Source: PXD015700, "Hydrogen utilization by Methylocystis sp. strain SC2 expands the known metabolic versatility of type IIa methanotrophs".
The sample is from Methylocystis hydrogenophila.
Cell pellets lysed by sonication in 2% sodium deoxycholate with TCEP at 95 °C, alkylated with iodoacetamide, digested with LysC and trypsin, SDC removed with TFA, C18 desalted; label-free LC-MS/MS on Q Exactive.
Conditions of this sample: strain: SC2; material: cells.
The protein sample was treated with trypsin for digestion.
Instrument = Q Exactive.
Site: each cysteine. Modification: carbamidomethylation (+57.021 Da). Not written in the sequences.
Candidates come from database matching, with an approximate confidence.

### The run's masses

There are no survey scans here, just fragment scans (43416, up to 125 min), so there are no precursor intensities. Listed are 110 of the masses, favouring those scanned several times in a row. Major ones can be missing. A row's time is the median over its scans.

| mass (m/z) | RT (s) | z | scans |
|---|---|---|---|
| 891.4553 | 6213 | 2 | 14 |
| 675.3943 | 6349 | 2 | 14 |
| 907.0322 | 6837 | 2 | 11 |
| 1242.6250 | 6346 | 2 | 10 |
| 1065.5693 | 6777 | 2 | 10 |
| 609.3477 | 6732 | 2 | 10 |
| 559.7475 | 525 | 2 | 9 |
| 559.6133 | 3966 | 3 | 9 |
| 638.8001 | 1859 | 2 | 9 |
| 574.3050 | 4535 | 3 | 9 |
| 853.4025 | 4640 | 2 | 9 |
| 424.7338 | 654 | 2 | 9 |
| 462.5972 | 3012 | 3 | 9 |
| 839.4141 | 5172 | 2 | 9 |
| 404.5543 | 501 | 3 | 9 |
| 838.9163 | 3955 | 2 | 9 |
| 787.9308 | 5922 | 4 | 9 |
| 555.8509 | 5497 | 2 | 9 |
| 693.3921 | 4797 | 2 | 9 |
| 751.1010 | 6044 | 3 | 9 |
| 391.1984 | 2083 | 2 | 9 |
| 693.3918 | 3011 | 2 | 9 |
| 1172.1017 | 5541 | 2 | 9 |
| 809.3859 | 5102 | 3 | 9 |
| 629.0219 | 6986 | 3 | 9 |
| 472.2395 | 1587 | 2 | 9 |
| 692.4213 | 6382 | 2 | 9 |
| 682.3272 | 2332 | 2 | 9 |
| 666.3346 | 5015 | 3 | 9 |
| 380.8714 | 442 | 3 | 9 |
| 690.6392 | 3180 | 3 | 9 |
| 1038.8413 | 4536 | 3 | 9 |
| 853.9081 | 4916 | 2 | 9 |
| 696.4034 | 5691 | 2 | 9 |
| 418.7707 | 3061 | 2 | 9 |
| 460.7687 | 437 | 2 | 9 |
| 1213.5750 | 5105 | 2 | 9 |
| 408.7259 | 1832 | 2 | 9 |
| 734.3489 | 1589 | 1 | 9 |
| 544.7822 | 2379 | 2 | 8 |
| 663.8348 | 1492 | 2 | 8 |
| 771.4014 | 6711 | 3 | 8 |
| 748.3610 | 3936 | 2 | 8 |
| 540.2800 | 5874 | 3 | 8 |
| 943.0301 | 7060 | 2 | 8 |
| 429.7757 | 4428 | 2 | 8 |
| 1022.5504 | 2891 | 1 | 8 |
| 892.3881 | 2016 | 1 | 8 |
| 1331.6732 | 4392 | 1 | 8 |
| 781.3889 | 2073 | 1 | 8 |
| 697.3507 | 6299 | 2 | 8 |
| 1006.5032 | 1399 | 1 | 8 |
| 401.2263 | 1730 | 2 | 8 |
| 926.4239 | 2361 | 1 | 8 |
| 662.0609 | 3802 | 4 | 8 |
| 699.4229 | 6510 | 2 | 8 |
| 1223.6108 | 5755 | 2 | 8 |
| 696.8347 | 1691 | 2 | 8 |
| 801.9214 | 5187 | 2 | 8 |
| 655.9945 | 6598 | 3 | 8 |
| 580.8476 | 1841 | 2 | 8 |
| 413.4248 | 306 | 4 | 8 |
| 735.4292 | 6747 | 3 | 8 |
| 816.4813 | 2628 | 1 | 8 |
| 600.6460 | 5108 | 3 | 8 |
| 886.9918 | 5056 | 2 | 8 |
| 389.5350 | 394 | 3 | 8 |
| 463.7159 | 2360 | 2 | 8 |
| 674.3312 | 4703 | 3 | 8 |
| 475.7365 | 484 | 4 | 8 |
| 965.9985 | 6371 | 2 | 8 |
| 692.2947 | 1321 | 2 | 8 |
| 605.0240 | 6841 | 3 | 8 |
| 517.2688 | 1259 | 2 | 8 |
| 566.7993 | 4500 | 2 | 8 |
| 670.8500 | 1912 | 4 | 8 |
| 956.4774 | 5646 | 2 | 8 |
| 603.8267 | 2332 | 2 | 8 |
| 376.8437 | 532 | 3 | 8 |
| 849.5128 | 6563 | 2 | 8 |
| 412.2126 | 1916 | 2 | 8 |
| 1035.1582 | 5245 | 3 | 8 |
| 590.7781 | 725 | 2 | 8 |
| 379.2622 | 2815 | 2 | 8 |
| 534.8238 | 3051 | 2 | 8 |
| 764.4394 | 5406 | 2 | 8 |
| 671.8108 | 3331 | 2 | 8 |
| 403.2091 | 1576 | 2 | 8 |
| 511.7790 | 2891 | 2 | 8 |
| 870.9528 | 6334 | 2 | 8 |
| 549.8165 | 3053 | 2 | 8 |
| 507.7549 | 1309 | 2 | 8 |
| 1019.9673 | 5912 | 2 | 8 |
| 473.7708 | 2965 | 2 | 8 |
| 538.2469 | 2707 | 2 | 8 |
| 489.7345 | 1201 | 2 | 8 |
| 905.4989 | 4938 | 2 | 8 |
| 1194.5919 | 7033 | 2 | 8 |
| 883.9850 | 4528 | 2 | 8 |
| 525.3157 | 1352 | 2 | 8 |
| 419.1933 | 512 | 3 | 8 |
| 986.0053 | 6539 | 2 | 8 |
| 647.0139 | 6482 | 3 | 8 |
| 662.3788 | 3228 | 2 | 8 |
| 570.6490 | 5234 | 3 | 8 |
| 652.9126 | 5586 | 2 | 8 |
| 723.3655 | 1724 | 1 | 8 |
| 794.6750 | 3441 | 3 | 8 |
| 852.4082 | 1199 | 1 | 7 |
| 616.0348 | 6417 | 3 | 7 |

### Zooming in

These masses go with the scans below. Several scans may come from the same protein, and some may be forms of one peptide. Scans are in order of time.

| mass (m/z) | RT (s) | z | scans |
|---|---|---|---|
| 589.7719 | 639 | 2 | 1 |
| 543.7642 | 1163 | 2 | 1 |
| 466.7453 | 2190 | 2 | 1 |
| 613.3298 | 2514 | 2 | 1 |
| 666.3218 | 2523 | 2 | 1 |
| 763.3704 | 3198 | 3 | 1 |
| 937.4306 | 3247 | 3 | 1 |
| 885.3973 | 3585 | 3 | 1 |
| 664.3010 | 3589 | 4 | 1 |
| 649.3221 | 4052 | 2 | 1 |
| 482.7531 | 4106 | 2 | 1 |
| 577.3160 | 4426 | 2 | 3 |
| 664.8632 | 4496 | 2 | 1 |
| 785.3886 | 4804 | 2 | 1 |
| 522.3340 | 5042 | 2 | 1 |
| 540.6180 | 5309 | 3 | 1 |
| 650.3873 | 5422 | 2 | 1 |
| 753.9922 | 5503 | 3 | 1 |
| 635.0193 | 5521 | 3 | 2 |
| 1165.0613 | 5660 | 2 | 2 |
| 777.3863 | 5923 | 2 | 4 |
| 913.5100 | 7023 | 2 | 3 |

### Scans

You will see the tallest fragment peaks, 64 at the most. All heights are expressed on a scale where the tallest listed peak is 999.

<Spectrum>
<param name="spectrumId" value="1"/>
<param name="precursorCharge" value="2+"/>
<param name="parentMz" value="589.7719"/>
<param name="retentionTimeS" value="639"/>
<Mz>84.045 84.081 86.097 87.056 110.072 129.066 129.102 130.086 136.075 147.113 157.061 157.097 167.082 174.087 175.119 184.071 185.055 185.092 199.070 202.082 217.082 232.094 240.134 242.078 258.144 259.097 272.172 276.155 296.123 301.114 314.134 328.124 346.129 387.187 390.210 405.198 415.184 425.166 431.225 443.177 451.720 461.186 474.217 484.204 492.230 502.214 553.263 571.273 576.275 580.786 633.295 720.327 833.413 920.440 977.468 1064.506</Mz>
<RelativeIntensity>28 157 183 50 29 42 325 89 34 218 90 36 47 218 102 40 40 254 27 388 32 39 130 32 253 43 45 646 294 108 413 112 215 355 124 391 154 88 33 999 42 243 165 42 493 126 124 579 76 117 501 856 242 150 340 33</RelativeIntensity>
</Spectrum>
Potential peptides:
1) NSGSLSGGESQR (0.99)
Labelled peaks: y(1) (175.119); y(3) (390.210); y(5) (576.275); y(6) (633.295); y(7) (720.327); y(8) (833.413); y(9) (920.440); y(10) (977.468); y(11) (1064.506); b(2) (202.082); y(9)-H2O²⁺ (451.720); b(2)-H2O (184.071); b(2)-NH3 (185.055); b(3)-NH3 (242.078); b(4)-H2O (328.124); a(1) (87.056); a(2) (174.087); internal SGS (232.094); internal GSL-H2O (240.134); internal GSL (258.144); Imm-E-H2O (84.045); Imm-L/I (86.097)

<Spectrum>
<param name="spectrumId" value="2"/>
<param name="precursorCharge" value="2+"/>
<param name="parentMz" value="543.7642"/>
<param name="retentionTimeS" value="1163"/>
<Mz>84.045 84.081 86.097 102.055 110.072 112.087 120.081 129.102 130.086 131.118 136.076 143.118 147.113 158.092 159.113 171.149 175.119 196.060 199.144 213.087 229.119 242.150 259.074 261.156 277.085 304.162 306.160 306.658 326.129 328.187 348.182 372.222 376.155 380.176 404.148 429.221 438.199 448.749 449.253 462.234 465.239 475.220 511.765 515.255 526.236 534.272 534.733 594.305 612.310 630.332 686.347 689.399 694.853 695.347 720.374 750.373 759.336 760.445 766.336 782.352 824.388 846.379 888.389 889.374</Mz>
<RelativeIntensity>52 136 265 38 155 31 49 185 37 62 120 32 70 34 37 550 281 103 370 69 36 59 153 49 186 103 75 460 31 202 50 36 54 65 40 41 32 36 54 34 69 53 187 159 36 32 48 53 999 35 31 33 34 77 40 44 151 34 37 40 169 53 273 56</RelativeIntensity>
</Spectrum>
Potential peptides: no confident match

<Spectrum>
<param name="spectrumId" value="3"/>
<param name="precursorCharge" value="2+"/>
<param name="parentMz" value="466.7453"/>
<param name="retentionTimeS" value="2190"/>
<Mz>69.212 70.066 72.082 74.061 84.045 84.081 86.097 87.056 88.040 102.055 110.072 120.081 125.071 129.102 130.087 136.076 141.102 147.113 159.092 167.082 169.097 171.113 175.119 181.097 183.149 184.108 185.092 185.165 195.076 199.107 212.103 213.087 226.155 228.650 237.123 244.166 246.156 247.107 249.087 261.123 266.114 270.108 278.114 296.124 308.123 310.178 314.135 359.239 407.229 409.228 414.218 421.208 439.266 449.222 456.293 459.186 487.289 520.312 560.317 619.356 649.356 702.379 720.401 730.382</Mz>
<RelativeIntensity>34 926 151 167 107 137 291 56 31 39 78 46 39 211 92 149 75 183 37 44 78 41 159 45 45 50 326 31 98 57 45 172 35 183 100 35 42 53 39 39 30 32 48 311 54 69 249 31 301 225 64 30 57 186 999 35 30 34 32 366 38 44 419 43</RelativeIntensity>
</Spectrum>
Potential peptides:
1) DPTYPIAR (0.99)
Labelled peaks: y(1) (175.119); y(2) (246.156); y(3) (359.239); y(4) (456.293); y(4)²⁺ (228.650); y(5) (619.356); y(5)²⁺ (310.178); y(6) (720.401); y(7)²⁺ (409.228); b(2) (213.087); b(3) (314.135); y(4)-NH3 (439.266); b(2)-H2O (195.076); b(3)-H2O (296.124); b(4)-H2O (459.186); a(1) (88.040); a(2) (185.092); internal PT-CO (171.113); internal PT-H2O (181.097); internal PT (199.107); internal YP (261.123); Imm-P (70.066); Imm-T (74.061); Imm-L/I (86.097); Imm-Y (136.076)

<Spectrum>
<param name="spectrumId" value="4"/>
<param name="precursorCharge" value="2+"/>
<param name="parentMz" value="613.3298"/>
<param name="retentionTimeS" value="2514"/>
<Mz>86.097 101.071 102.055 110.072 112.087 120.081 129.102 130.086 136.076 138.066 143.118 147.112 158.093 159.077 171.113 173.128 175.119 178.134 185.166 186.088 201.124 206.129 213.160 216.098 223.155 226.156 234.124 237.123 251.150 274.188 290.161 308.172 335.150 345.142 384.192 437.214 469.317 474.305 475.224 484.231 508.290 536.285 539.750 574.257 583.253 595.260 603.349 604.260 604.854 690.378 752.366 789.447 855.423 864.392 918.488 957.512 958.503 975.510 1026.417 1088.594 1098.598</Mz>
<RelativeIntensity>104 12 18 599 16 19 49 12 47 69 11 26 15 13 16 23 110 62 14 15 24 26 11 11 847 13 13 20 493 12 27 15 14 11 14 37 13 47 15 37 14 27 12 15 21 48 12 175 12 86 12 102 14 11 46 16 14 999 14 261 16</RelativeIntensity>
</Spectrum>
Potential peptides:
1) HIGEVSELSVR (0.99)
Labelled peaks: y(1) (175.119); y(2) (274.188); y(4) (474.305); y(5) (603.349); y(6) (690.378); y(7) (789.447); y(8) (918.488); y(9) (975.510); y(10) (1088.594); b(2) (251.150); b(3) (308.172); b(4) (437.214); b(5) (536.285); b(7) (752.366); y(1)-NH3 (158.093); b(3)-H2O (290.161); a(2) (223.155); a(5) (508.290); internal IG-CO (143.118); internal IG (171.113); internal LS-CO (173.128); internal LS (201.124); Imm-L/I (86.097); Imm-E (102.055); Imm-H (110.072); Imm-R-NH3 (112.087)

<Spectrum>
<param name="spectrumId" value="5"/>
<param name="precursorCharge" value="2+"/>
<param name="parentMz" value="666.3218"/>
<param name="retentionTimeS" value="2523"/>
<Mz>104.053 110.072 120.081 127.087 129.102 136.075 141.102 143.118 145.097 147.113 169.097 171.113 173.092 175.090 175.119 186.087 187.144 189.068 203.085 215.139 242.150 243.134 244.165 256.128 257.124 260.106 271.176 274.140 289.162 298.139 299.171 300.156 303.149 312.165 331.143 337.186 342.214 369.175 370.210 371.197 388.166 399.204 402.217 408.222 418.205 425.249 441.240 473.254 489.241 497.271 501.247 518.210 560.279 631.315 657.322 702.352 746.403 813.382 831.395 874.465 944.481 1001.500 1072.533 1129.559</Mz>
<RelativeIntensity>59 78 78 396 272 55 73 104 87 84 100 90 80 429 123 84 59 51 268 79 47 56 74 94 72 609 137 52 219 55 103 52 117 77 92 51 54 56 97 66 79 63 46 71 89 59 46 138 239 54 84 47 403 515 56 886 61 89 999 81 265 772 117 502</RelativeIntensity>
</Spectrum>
Potential peptides:
1) AMGAGLEAAAAENR (0.99)
Labelled peaks: y(1) (175.119); y(2) (289.162); y(3) (418.205); y(4) (489.241); y(5) (560.279); y(6) (631.315); y(7) (702.352); y(8) (831.395); y(9) (944.481); y(10) (1001.500); y(11) (1072.533); y(12) (1129.559); b(2) (203.085); b(3) (260.106); b(4) (331.143); b(5) (388.166); b(6) (501.247); y(8)-H2O (813.382); a(2) (175.090); a(4) (303.149); a(6) (473.254); precursor-H2O²⁺ (657.322); internal GL-CO (143.118); internal GL (171.113); internal GAG (186.087); internal MG (189.068); internal LE-CO (215.139); internal AGL (242.150); internal LE (243.134); internal GAGL (299.171); internal GLE (300.156); Imm-M (104.053)

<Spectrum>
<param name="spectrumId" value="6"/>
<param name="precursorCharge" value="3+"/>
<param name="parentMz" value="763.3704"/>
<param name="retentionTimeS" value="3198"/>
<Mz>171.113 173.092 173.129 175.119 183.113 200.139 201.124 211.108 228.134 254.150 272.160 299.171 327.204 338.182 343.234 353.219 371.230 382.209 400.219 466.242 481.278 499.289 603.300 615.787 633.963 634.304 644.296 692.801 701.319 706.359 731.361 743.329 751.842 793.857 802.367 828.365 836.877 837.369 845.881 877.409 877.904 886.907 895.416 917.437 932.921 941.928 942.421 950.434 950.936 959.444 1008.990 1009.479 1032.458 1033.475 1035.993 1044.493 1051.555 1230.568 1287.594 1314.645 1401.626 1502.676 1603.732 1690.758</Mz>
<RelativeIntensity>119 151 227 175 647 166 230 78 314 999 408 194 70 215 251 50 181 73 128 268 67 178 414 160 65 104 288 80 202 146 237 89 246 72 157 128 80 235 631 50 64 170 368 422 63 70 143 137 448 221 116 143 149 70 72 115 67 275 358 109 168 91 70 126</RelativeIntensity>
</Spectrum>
Potential peptides:
1) VTAVQVSTTNGPTDWQHQYR (0.99)
Labelled peaks: y(1) (175.119); y(2) (338.182); y(3) (466.242); y(4) (603.300); y(5) (731.361); y(6) (917.437); y(7) (1032.458); y(9) (1230.568); y(9)²⁺ (615.787); y(10) (1287.594); y(10)²⁺ (644.296); y(11) (1401.626); y(11)²⁺ (701.319); y(12) (1502.676); y(12)²⁺ (751.842); y(13) (1603.732); y(13)²⁺ (802.367); y(14) (1690.758); y(14)²⁺ (845.881); y(15)²⁺ (895.416); y(16)²⁺ (959.444); y(17)²⁺ (1008.990); y(18)²⁺ (1044.493); b(2) (201.124); b(3) (272.160); b(4) (371.230); b(5) (499.289); y(11)-NH3²⁺ (692.801); y(12)-NH3²⁺ (743.329); y(13)-NH3²⁺ (793.857); y(14)-H2O²⁺ (836.877); y(14)-NH3²⁺ (837.369); y(15)-NH3²⁺ (886.907); y(16)-H2O²⁺ (950.434); y(16)-NH3²⁺ (950.936); y(18)-NH3²⁺ (1035.993); b(2)-H2O (183.113); b(3)-H2O (254.150); b(4)-H2O (353.219); b(5)-H2O (481.278); a(2) (173.129); a(4) (343.234); internal AV (171.113); internal TA (173.092); internal VQ-CO (200.139); internal VQ (228.134); internal AVQ (299.171); internal VQV (327.204); internal TAVQ (400.219)

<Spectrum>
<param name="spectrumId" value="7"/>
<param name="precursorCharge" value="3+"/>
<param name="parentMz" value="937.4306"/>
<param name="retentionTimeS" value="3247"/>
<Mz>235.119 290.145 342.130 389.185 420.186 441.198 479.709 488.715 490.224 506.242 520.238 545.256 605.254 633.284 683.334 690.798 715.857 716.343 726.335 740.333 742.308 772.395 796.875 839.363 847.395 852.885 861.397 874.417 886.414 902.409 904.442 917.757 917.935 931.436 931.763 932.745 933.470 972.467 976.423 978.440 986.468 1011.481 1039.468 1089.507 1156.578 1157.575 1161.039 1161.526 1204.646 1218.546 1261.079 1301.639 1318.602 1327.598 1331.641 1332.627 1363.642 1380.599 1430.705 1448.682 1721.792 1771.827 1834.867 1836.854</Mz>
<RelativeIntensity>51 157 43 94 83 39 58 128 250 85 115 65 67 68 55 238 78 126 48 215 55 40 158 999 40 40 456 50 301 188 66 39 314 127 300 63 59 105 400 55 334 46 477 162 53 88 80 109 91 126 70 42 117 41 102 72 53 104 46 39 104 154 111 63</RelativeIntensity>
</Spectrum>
Potential peptides:
1) RTENSQWHPEDVLEIHPHDAEDR (0.99)
Labelled peaks: y(2) (290.145); y(4) (490.224); y(5) (605.254); y(6) (742.308); y(7) (839.363); y(7)²⁺ (420.186); y(8) (976.423); y(8)²⁺ (488.715); y(9) (1089.507); y(9)²⁺ (545.256); y(10) (1218.546); y(11) (1331.641); y(12) (1430.705); y(12)²⁺ (715.857); y(15) (1771.827); y(15)²⁺ (886.414); y(22)²⁺ (1327.598); b(7) (902.409); b(8) (1039.468); b(8)²⁺ (520.238); b(10)²⁺ (633.284); b(11) (1380.599); b(11)²⁺ (690.798); b(12)²⁺ (740.333); b(13)²⁺ (796.875); b(14) (1721.792); b(14)²⁺ (861.397); b(15) (1834.867); b(15)²⁺ (917.935); b(16)²⁺ (986.468); b(19)²⁺ (1161.039); b(21)²⁺ (1261.079); b(22)²⁺ (1318.602); y(8)-H2O²⁺ (479.709); b(14)-NH3²⁺ (852.885); a(7) (874.417); a(8) (1011.481); precursor-H2O³⁺ (931.436); precursor-NH3³⁺ (931.763); internal HP (235.119); internal PED (342.130); internal PEDV (441.198)

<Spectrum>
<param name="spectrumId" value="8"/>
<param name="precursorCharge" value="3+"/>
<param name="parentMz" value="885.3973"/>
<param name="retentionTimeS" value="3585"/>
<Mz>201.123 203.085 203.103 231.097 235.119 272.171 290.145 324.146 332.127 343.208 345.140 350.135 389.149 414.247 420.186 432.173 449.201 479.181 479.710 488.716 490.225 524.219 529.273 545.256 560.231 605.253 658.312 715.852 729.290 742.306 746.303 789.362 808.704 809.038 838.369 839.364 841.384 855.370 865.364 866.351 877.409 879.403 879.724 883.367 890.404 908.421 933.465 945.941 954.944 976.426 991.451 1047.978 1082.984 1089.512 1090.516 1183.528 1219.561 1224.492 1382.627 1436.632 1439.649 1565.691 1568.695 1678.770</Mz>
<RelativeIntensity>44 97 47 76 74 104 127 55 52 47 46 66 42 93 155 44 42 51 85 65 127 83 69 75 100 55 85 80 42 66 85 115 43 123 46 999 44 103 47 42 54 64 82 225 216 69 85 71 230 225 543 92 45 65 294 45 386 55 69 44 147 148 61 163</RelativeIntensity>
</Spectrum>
Against scan 7, this peptide measures about 156.10 Da lighter. Recurring here: that scan's y(6), y(7), y(7)²⁺, y(8), y(8)²⁺, y(9), y(9)²⁺ and y(12)²⁺. Shifted by that mass: that scan's b(7) to 746.303 (b(6) here), b(8) to 883.367 (b(7) here), b(11) to 1224.492 (b(10) here), b(14) to 1565.691 (b(13) here), b(15) to 1678.770 (b(14) here).
Potential peptides:
1) TENSQWHPEDVLEIHPHDAEDR (0.99)
Labelled peaks: y(2) (290.145); y(4) (490.225); y(5) (605.253); y(6) (742.306); y(7) (839.364); y(7)²⁺ (420.186); y(8) (976.426); y(8)²⁺ (488.716); y(9) (1089.512); y(9)²⁺ (545.256); y(12)²⁺ (715.852); y(16)²⁺ (954.944); y(17)²⁺ (1047.978); y(20)³⁺ (808.704); b(2) (231.097); b(3) (345.140); b(4) (432.173); b(5) (560.231); b(6) (746.303); b(7) (883.367); b(10) (1224.492); b(12) (1436.632); b(13) (1565.691); b(14) (1678.770); b(15)²⁺ (908.421); b(18)²⁺ (1082.984); y(8)-H2O²⁺ (479.710); y(15)-H2O²⁺ (877.409); y(16)-H2O²⁺ (945.941); b(6)-NH3 (729.290); b(7)-H2O (865.364); b(7)-NH3 (866.351); a(2) (203.103); a(7) (855.370); precursor-H2O³⁺ (879.403); precursor-NH3³⁺ (879.724); internal HP (235.119); internal WH (324.146)

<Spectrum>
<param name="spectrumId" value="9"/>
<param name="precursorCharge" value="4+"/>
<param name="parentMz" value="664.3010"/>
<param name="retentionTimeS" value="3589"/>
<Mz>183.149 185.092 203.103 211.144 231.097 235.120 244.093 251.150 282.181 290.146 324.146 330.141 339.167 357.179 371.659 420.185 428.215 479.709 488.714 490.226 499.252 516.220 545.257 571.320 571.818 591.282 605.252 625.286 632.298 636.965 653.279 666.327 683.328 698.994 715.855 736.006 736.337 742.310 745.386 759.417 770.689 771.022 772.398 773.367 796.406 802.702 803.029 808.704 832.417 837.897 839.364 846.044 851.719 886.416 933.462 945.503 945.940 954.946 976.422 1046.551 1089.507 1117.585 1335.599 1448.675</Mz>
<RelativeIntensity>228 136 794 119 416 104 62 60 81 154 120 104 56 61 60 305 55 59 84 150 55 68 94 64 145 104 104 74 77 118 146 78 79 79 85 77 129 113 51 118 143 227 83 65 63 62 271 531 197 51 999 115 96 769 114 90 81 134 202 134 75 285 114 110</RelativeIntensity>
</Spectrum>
The same neutral mass as scan 8, in a different charge state and at about the same time. Shared peaks include scan 8's y(7)²⁺, y(8), y(8)²⁺, y(9), y(9)²⁺, y(12)²⁺, y(16)²⁺ and y(20)³⁺.
Potential peptides:
1) TENSQWHPEDVLEIHPHDAEDR (0.99)
Labelled peaks: y(2) (290.146); y(4) (490.226); y(5) (605.252); y(6) (742.310); y(6)²⁺ (371.659); y(7) (839.364); y(7)²⁺ (420.185); y(8) (976.422); y(8)²⁺ (488.714); y(9) (1089.507); y(9)²⁺ (545.257); y(11)²⁺ (666.327); y(12)²⁺ (715.855); y(13)²⁺ (773.367); y(14)²⁺ (837.897); y(15)²⁺ (886.416); y(15)³⁺ (591.282); y(16)²⁺ (954.946); y(16)³⁺ (636.965); y(17)³⁺ (698.994); y(19)³⁺ (770.689); y(20)³⁺ (808.704); y(21)³⁺ (851.719); b(2) (231.097); y(8)-H2O²⁺ (479.709); y(16)-H2O²⁺ (945.940); b(11)-H2O²⁺ (653.279); a(2) (203.103); internal HP (235.120); internal EN (244.093); internal IH (251.150); internal WH (324.146); internal NSQ (330.141); internal NSQW (516.220); internal PEDVLE (683.328); y(19)³⁺ iso1 (771.022)

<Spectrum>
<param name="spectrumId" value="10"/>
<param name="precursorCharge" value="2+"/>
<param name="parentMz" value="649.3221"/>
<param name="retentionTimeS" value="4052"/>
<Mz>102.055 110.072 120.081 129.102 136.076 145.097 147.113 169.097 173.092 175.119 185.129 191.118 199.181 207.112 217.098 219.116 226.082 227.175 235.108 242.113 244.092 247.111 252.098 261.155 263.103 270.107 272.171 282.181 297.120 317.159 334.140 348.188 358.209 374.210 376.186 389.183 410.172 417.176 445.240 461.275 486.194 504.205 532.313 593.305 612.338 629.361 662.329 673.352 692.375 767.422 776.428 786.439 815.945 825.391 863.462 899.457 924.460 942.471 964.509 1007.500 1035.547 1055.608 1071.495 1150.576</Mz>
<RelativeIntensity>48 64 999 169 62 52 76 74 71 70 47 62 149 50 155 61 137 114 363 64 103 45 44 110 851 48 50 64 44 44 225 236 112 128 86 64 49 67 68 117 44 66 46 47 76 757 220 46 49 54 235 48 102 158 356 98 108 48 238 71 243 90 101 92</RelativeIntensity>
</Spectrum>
Potential peptides:
1) FDATSFPALSNK (0.40)
2) FDTASFPALSNK (0.35)
These differ by one swap of neighbours.
Labelled peaks, taking the likeliest candidate: y(1) (147.113); y(2) (261.155); y(3) (348.188); y(4) (461.275); y(5) (532.313); y(6) (629.361); y(7) (776.428); y(8) (863.462); y(9) (964.509); y(10) (1035.547); y(11) (1150.576); b(2) (263.103); b(3) (334.140); y(1)-H2O (129.102); y(6)-NH3 (612.338); b(4)-H2O (417.176); b(5)-H2O (504.205); a(2) (235.108); internal AT-CO (145.097); internal PA (169.097); internal AT (173.092); internal AL (185.129); internal PAL (282.181); Imm-F (120.081)

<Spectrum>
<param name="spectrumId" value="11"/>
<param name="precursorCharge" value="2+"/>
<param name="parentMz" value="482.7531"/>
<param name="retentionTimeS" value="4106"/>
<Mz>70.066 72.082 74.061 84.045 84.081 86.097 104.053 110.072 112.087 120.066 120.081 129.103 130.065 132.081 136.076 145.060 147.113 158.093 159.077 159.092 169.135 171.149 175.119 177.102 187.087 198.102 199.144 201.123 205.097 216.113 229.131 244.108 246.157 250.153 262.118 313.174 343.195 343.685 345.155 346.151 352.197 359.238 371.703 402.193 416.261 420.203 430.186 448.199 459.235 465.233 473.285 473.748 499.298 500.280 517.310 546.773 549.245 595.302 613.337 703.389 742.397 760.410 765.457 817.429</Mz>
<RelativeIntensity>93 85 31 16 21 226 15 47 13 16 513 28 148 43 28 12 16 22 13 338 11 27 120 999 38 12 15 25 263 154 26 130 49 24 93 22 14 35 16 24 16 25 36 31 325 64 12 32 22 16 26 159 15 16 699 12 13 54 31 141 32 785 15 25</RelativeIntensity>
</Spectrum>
Potential peptides:
1) GFGWTGLAR (0.99)
Labelled peaks: y(1) (175.119); y(2) (246.157); y(3) (359.238); y(4) (416.261); y(5) (517.310); y(6) (703.389); y(6)²⁺ (352.197); y(7) (760.410); b(2) (205.097); b(3) (262.118); b(4) (448.199); b(5) (549.245); y(1)-NH3 (158.093); y(2)-NH3 (229.131); y(5)-H2O (499.298); y(5)-NH3 (500.280); y(5)-H2O²⁺ (250.153); y(6)-H2O²⁺ (343.195); y(6)-NH3²⁺ (343.685); y(7)-H2O (742.397); y(7)-H2O²⁺ (371.703); b(2)-H2O (187.087); b(3)-H2O (244.108); b(4)-H2O (430.186); a(2) (177.102); a(4) (420.203); precursor-H2O²⁺ (473.748); internal TG (159.077); internal GWT (345.155); Imm-T (74.061); Imm-L/I (86.097); Imm-R-NH3 (112.087); Imm-F (120.081); Imm-W (159.092)

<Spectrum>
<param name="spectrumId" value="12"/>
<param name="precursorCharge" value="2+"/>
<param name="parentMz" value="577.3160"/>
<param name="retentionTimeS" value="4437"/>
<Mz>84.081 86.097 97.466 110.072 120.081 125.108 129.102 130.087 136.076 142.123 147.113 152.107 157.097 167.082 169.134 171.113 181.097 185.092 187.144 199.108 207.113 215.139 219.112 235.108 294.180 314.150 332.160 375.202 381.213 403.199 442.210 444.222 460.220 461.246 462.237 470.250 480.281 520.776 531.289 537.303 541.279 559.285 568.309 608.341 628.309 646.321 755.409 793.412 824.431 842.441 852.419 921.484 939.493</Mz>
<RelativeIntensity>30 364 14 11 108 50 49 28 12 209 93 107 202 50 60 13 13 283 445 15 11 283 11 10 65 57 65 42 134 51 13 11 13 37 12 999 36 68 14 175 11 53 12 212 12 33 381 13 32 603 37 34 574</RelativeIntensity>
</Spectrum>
Potential peptides:
1) LTPSFAGVSFK (0.99)
Labelled peaks: y(1) (147.113); y(2) (294.180); y(3) (381.213); y(4) (480.281); y(5) (537.303); y(6) (608.341); y(7) (755.409); y(8) (842.441); y(9) (939.493); y(9)²⁺ (470.250); y(10)²⁺ (520.776); b(2) (215.139); y(1)-H2O (129.102); y(1)-NH3 (130.087); y(8)-H2O (824.431); y(9)-H2O (921.484); y(9)-H2O²⁺ (461.246); a(2) (187.144); precursor-H2O²⁺ (568.309); internal GV (157.097); internal PS-H2O (167.082); internal TP-CO (171.113); internal TP-H2O (181.097); internal PS (185.092); internal TP (199.108); internal SF-CO (207.113); internal FA (219.112); internal SF (235.108); internal PSF-H2O (314.150); internal PSF (332.160); internal FAGV (375.202); internal PSFA (403.199); internal PSFAG (460.220); internal PSFAGV (559.285); Imm-K-NH3 (84.081); Imm-L/I (86.097); Imm-F (120.081)

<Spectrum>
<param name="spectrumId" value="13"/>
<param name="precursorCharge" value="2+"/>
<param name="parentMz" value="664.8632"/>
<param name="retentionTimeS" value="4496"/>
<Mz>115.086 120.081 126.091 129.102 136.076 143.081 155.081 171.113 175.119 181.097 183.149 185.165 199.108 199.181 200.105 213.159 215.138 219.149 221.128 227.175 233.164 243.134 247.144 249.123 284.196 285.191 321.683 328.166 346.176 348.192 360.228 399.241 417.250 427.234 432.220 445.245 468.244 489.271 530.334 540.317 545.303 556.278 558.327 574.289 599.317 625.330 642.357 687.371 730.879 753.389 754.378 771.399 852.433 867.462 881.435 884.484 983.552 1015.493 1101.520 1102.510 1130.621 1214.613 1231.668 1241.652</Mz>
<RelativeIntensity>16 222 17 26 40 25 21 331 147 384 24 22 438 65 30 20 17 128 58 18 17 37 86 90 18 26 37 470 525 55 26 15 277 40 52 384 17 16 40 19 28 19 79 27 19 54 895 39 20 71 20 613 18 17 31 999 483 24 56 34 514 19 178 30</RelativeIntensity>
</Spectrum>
Potential peptides: unassigned

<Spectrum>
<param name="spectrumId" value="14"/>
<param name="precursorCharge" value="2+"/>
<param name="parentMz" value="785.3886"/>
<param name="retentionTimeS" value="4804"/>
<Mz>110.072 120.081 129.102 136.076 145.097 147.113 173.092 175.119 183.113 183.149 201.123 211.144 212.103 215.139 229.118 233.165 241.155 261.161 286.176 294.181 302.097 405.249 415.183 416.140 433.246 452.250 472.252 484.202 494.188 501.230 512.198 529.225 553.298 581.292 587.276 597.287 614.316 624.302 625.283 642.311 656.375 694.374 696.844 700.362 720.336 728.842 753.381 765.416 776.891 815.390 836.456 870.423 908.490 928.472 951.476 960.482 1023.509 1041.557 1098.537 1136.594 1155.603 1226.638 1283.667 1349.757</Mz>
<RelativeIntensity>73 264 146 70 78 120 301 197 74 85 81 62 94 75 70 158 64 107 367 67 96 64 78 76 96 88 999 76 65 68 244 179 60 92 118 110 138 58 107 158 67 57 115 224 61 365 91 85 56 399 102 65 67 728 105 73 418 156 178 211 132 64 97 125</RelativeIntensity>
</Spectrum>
Potential peptides:
1) IPNM[+15.9949]FDAAIEGTFK (0.90)
Labelled peaks: y(1) (147.113); y(2) (294.181); y(4) (452.250); y(5) (581.292); y(6) (694.374); y(7) (765.416); y(8) (836.456); y(9) (951.476); y(10) (1098.537); y(13)²⁺ (728.842); b(2) (211.144); y(1)-H2O (129.102); y(13)-CH4SO²⁺ (696.844); y(13)-NH3²⁺ (720.336); a(2) (183.149); precursor-CH4SO²⁺ (753.381); Imm-F (120.081)
Likely co-fragmented peptide: TALFIDGANLYATAK (2+), giving b(2) (173.092); b(3) (286.176); b(4) (433.246); y(5) (553.298); y(10) (1023.509); y(11) (1136.594); y(12) (1283.667)

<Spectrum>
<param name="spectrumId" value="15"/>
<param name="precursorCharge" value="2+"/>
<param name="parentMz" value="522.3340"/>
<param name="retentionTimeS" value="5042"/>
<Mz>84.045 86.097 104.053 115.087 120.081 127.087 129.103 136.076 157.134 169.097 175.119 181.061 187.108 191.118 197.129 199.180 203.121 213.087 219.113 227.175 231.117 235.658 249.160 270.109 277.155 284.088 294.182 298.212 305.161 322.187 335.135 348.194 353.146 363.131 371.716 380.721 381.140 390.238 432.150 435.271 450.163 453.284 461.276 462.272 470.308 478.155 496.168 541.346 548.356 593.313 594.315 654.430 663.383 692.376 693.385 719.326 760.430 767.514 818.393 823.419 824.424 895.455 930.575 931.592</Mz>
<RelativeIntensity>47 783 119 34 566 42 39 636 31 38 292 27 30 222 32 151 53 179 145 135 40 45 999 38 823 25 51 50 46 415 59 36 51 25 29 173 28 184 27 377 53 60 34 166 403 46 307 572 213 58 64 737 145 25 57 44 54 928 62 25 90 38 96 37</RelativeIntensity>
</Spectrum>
Potential peptides:
1) LYLLAPVVR (0.99)
Labelled peaks: y(1) (175.119); y(4) (470.308); y(4)²⁺ (235.658); y(5) (541.346); y(6) (654.430); y(7) (767.514); y(8) (930.575); b(2) (277.155); b(3) (390.238); y(4)-NH3 (453.284); a(2) (249.160); internal AP (169.097); internal PV (197.129); internal LL-CO (199.180); internal LL (227.175); internal LLA (298.212); internal YLLA (461.276); Imm-L/I (86.097); Imm-Y (136.076)

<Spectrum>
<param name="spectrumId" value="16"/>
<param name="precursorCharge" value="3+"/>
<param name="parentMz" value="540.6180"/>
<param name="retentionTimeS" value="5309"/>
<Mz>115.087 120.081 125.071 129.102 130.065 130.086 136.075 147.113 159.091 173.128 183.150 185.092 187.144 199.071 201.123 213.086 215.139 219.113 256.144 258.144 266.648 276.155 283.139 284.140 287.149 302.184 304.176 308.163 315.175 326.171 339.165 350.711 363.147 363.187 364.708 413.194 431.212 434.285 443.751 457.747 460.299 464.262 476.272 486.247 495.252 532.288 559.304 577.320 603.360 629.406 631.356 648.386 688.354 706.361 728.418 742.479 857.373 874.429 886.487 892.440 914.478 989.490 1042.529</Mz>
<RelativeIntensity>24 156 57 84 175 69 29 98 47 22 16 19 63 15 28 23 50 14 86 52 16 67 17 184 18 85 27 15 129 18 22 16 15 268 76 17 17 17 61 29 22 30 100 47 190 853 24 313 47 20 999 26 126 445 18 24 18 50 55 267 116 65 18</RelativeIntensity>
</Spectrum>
Potential peptides: unassigned

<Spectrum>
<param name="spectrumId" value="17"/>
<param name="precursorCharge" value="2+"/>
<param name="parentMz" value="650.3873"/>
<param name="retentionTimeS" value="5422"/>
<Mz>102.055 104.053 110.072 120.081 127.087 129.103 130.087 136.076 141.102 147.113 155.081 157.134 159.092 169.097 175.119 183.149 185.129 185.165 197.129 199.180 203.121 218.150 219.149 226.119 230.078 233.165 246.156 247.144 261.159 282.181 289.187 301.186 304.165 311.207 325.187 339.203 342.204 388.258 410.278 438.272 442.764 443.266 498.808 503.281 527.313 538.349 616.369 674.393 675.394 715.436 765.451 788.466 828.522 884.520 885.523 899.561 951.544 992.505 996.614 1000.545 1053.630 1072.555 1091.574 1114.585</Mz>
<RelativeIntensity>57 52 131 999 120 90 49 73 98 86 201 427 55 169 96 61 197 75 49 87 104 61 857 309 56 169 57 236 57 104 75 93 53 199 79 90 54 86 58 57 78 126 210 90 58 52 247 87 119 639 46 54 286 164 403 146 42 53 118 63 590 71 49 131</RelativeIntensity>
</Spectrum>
Potential peptides:
1) FVGPAIVIDVAAK (0.99)
Labelled peaks: y(1) (147.113); y(2) (218.150); y(3) (289.187); y(4) (388.258); y(5) (503.281); y(6) (616.369); y(7) (715.436); y(8) (828.522); y(9) (899.561); y(10) (996.614); y(10)²⁺ (498.808); y(11) (1053.630); y(11)²⁺ (527.313); b(2) (247.144); b(3) (304.165); y(1)-H2O (129.103); y(1)-NH3 (130.087); a(2) (219.149); internal GP-CO (127.087); internal PA-CO (141.102); internal GP (155.081); internal AI-CO (157.134); internal PA (169.097); internal AI (185.129); internal GPA (226.119); internal PAI (282.181); internal VGPA (325.187); internal GPAI (339.203); Imm-F (120.081)

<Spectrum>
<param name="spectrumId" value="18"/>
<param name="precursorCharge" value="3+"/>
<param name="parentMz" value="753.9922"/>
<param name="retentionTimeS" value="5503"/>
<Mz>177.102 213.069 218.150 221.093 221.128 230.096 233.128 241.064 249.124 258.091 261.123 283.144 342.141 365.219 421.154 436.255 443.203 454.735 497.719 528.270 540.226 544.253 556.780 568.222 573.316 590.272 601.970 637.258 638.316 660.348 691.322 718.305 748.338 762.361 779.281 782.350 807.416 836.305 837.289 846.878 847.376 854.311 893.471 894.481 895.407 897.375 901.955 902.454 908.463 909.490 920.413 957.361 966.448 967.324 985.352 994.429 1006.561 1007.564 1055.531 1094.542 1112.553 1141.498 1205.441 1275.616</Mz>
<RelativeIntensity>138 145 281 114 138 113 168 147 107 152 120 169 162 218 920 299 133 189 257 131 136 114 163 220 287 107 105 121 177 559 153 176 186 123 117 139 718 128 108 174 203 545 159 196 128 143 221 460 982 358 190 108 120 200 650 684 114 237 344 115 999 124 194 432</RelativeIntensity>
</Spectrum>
Potential peptides: no peptide assigned

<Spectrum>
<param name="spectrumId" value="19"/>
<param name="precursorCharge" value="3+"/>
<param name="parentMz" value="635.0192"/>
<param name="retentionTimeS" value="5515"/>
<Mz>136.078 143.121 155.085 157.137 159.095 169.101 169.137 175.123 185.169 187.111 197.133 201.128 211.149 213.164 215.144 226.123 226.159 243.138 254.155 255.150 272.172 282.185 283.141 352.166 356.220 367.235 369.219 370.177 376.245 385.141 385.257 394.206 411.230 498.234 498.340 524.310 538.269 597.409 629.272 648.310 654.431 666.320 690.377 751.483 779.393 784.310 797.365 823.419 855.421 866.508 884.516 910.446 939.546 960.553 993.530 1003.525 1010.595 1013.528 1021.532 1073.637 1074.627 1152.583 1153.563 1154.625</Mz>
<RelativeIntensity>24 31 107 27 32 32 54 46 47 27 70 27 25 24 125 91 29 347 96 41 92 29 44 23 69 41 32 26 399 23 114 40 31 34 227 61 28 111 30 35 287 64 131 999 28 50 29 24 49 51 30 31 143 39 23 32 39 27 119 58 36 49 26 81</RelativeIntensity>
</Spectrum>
Potential peptides: not identified

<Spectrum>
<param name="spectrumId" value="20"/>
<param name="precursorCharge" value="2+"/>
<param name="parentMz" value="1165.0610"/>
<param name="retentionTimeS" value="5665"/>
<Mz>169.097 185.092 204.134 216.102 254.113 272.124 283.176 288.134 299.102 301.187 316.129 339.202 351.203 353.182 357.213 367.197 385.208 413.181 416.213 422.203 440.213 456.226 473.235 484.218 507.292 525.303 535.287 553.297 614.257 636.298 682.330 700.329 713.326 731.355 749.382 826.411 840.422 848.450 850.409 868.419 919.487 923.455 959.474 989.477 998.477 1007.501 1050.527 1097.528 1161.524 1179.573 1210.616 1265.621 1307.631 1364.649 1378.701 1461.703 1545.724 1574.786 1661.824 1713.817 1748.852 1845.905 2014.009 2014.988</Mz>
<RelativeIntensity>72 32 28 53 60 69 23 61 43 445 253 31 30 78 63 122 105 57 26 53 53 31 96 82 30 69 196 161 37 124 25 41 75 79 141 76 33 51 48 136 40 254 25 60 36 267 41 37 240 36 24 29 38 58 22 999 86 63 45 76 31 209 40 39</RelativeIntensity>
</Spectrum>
Potential peptides: unknown

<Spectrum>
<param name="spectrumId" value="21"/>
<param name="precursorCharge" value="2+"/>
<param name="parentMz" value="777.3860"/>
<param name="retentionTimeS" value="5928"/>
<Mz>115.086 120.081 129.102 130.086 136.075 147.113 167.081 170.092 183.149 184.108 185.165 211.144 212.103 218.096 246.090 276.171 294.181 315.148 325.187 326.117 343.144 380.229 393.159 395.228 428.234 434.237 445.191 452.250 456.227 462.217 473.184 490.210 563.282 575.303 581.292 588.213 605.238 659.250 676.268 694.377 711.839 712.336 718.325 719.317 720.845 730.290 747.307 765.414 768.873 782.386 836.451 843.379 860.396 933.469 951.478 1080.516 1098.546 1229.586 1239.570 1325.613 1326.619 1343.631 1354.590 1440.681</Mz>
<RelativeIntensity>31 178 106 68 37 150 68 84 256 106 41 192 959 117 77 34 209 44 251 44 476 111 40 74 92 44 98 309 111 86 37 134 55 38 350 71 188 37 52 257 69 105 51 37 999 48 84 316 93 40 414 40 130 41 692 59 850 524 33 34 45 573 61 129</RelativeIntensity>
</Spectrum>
Compared with scan 14, this peptide measures about 16.01 Da lighter. The peaks in common include scan 14's y(2), y(4), y(5), y(6), y(7), y(8), y(9) and y(10). Shifted by that mass, divided by the ion's charge: that scan's y(13)²⁺ to 720.845.
Potential peptides:
1) IPNMFDAAIEGTFK (0.99)
Labelled peaks: y(1) (147.113); y(2) (294.181); y(3) (395.228); y(4) (452.250); y(5) (581.292); y(6) (694.377); y(7) (765.414); y(8) (836.451); y(9) (951.478); y(10) (1098.546); y(11) (1229.586); y(12) (1343.631); y(13) (1440.681); y(13)²⁺ (720.845); b(2) (211.144); b(3) (325.187); b(4) (456.227); b(6) (718.325); b(8) (860.396); y(1)-H2O (129.102); y(1)-NH3 (130.086); y(2)-H2O (276.171); y(4)-H2O (434.237); y(5)-H2O (563.282); y(9)-H2O (933.469); y(12)-H2O (1325.613); y(13)-H2O²⁺ (711.839); y(13)-NH3²⁺ (712.336); a(2) (183.149); a(4) (428.234); precursor-NH3²⁺ (768.873); internal PN-CO (184.108); internal PN (212.103); internal NM-CO (218.096); internal NM (246.090); internal PNM (343.144); internal NMF (393.159); internal PNMF (490.210); internal PNMFD (605.238); Imm-F (120.081); y(12)-H2O iso1 (1326.619)

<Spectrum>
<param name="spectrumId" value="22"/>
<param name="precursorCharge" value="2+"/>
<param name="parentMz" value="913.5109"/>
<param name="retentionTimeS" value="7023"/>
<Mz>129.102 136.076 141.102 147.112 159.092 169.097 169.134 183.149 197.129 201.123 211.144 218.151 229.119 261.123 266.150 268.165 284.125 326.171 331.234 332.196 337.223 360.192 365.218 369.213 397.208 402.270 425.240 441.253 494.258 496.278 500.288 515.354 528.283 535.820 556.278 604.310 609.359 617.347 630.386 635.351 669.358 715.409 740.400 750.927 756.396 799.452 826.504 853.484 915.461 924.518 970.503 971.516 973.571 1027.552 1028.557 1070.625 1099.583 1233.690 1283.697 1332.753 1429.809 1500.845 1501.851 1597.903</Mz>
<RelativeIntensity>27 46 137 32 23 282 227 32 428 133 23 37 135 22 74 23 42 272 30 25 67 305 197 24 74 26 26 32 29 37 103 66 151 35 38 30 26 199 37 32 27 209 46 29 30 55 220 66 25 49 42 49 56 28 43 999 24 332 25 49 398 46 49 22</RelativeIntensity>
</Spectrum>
Potential peptides:
1) DLPAPVYPFPVDLALAK (0.99)
Labelled peaks: y(1) (147.112); y(2) (218.151); y(3) (331.234); y(4) (402.270); y(5) (515.354); y(6) (630.386); y(8) (826.504); y(9) (973.571); y(10) (1070.625); y(10)²⁺ (535.820); y(11) (1233.690); y(11)²⁺ (617.347); y(12) (1332.753); y(13) (1429.809); y(13)²⁺ (715.409); y(14) (1500.845); y(14)²⁺ (750.927); y(15) (1597.903); y(15)²⁺ (799.452); b(2) (229.119); b(3) (326.171); b(4) (397.208); b(5) (494.258); b(7) (756.396); y(1)-H2O (129.102); a(2) (201.123); a(4) (369.213); internal PA-CO (141.102); internal PA (169.097); internal PV-CO (169.134); internal LP-CO (183.149); internal PV (197.129); internal LP (211.144); internal YP (261.123); internal PAP (266.150); internal APV (268.165); internal PVY (360.192); internal PAPV (365.218); internal PVDL (425.240); internal PFPV (441.253); internal PVDLA (496.278); internal PAPVY (528.283); internal PFPVD (556.278); internal PVYPF (604.310); internal PVDLAL (609.359); internal PFPVDL (669.358); Imm-Y (136.076); y(14) iso1 (1501.851)

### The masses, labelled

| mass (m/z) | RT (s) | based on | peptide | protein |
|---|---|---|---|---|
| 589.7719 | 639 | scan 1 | NSGSLSGGESQR | uvrA |
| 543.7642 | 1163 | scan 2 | unlabelled | - |
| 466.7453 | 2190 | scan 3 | DPTYPIAR | Cytochrome C (A0A3G8M9J0) |
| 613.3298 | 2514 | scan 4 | HIGEVSELSVR | uvrA |
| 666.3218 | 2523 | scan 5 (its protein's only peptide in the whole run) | AMGAGLEAAAAENR | Uncharacterized protein (A0ABX6EFS3) (rests on one peptide) |
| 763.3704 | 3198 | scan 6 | VTAVQVSTTNGPTDWQHQYR | Formate dehydrogenase subunit alpha (A0A3G8M0L5) |
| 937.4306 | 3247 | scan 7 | RTENSQWHPEDVLEIHPHDAEDR | Formate dehydrogenase subunit alpha (A0A3G8M0L5) |
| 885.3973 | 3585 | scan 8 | TENSQWHPEDVLEIHPHDAEDR | Formate dehydrogenase subunit alpha (A0A3G8M0L5) |
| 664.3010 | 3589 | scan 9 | TENSQWHPEDVLEIHPHDAEDR | Formate dehydrogenase subunit alpha (A0A3G8M0L5) |
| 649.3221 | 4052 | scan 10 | FDATSFPALSNK (only a guess) | - |
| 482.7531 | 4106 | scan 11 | GFGWTGLAR | Cytochrome C (A0A3G8M9J0) |
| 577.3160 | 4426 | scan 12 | LTPSFAGVSFK | Formate dehydrogenase subunit alpha (A0A3G8M0L5) |
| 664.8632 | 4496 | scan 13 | unlabelled | - |
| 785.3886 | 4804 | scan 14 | IPNM[+15.9949]FDAAIEGTFK | Formate dehydrogenase subunit alpha (A0A3G8M0L5) |
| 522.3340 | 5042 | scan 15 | LYLLAPVVR | uvrA |
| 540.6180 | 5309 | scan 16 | unlabelled | - |
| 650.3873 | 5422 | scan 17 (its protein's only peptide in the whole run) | FVGPAIVIDVAAK | Cyclase family protein (A0A3G8M7L4) (rests on one peptide) |
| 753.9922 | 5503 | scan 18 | unlabelled | - |
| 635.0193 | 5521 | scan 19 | unlabelled | - |
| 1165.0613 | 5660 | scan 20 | unlabelled | - |
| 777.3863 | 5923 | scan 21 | IPNMFDAAIEGTFK | Formate dehydrogenase subunit alpha (A0A3G8M0L5) |
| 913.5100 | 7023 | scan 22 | DLPAPVYPFPVDLALAK | Cytochrome C (A0A3G8M9J0) |

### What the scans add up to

- Scans 1, 4 and 15: 3 peptides of UvrABC system protein A (uvrA, A0A3G8M435, Methylocystis rosea). These scans cover residues 167-175, 466-476 and 524-535 of its 1000 residues.
- Scans 3, 11 and 22: 3 peptides of Cytochrome C (EHO51_12485, A0A3G8M9J0, Methylocystis rosea). These scans cover residues 113-129 and 387-403 of its 606 residues.
- Scans 6, 7, 8, 9, 12, 14 and 21: 5 peptides of Formate dehydrogenase subunit alpha (EHO51_01455, A0A3G8M0L5, Methylocystis rosea). These scans cover residues 633-646, 757-767, 839-861 and 923-942 of its 959 residues.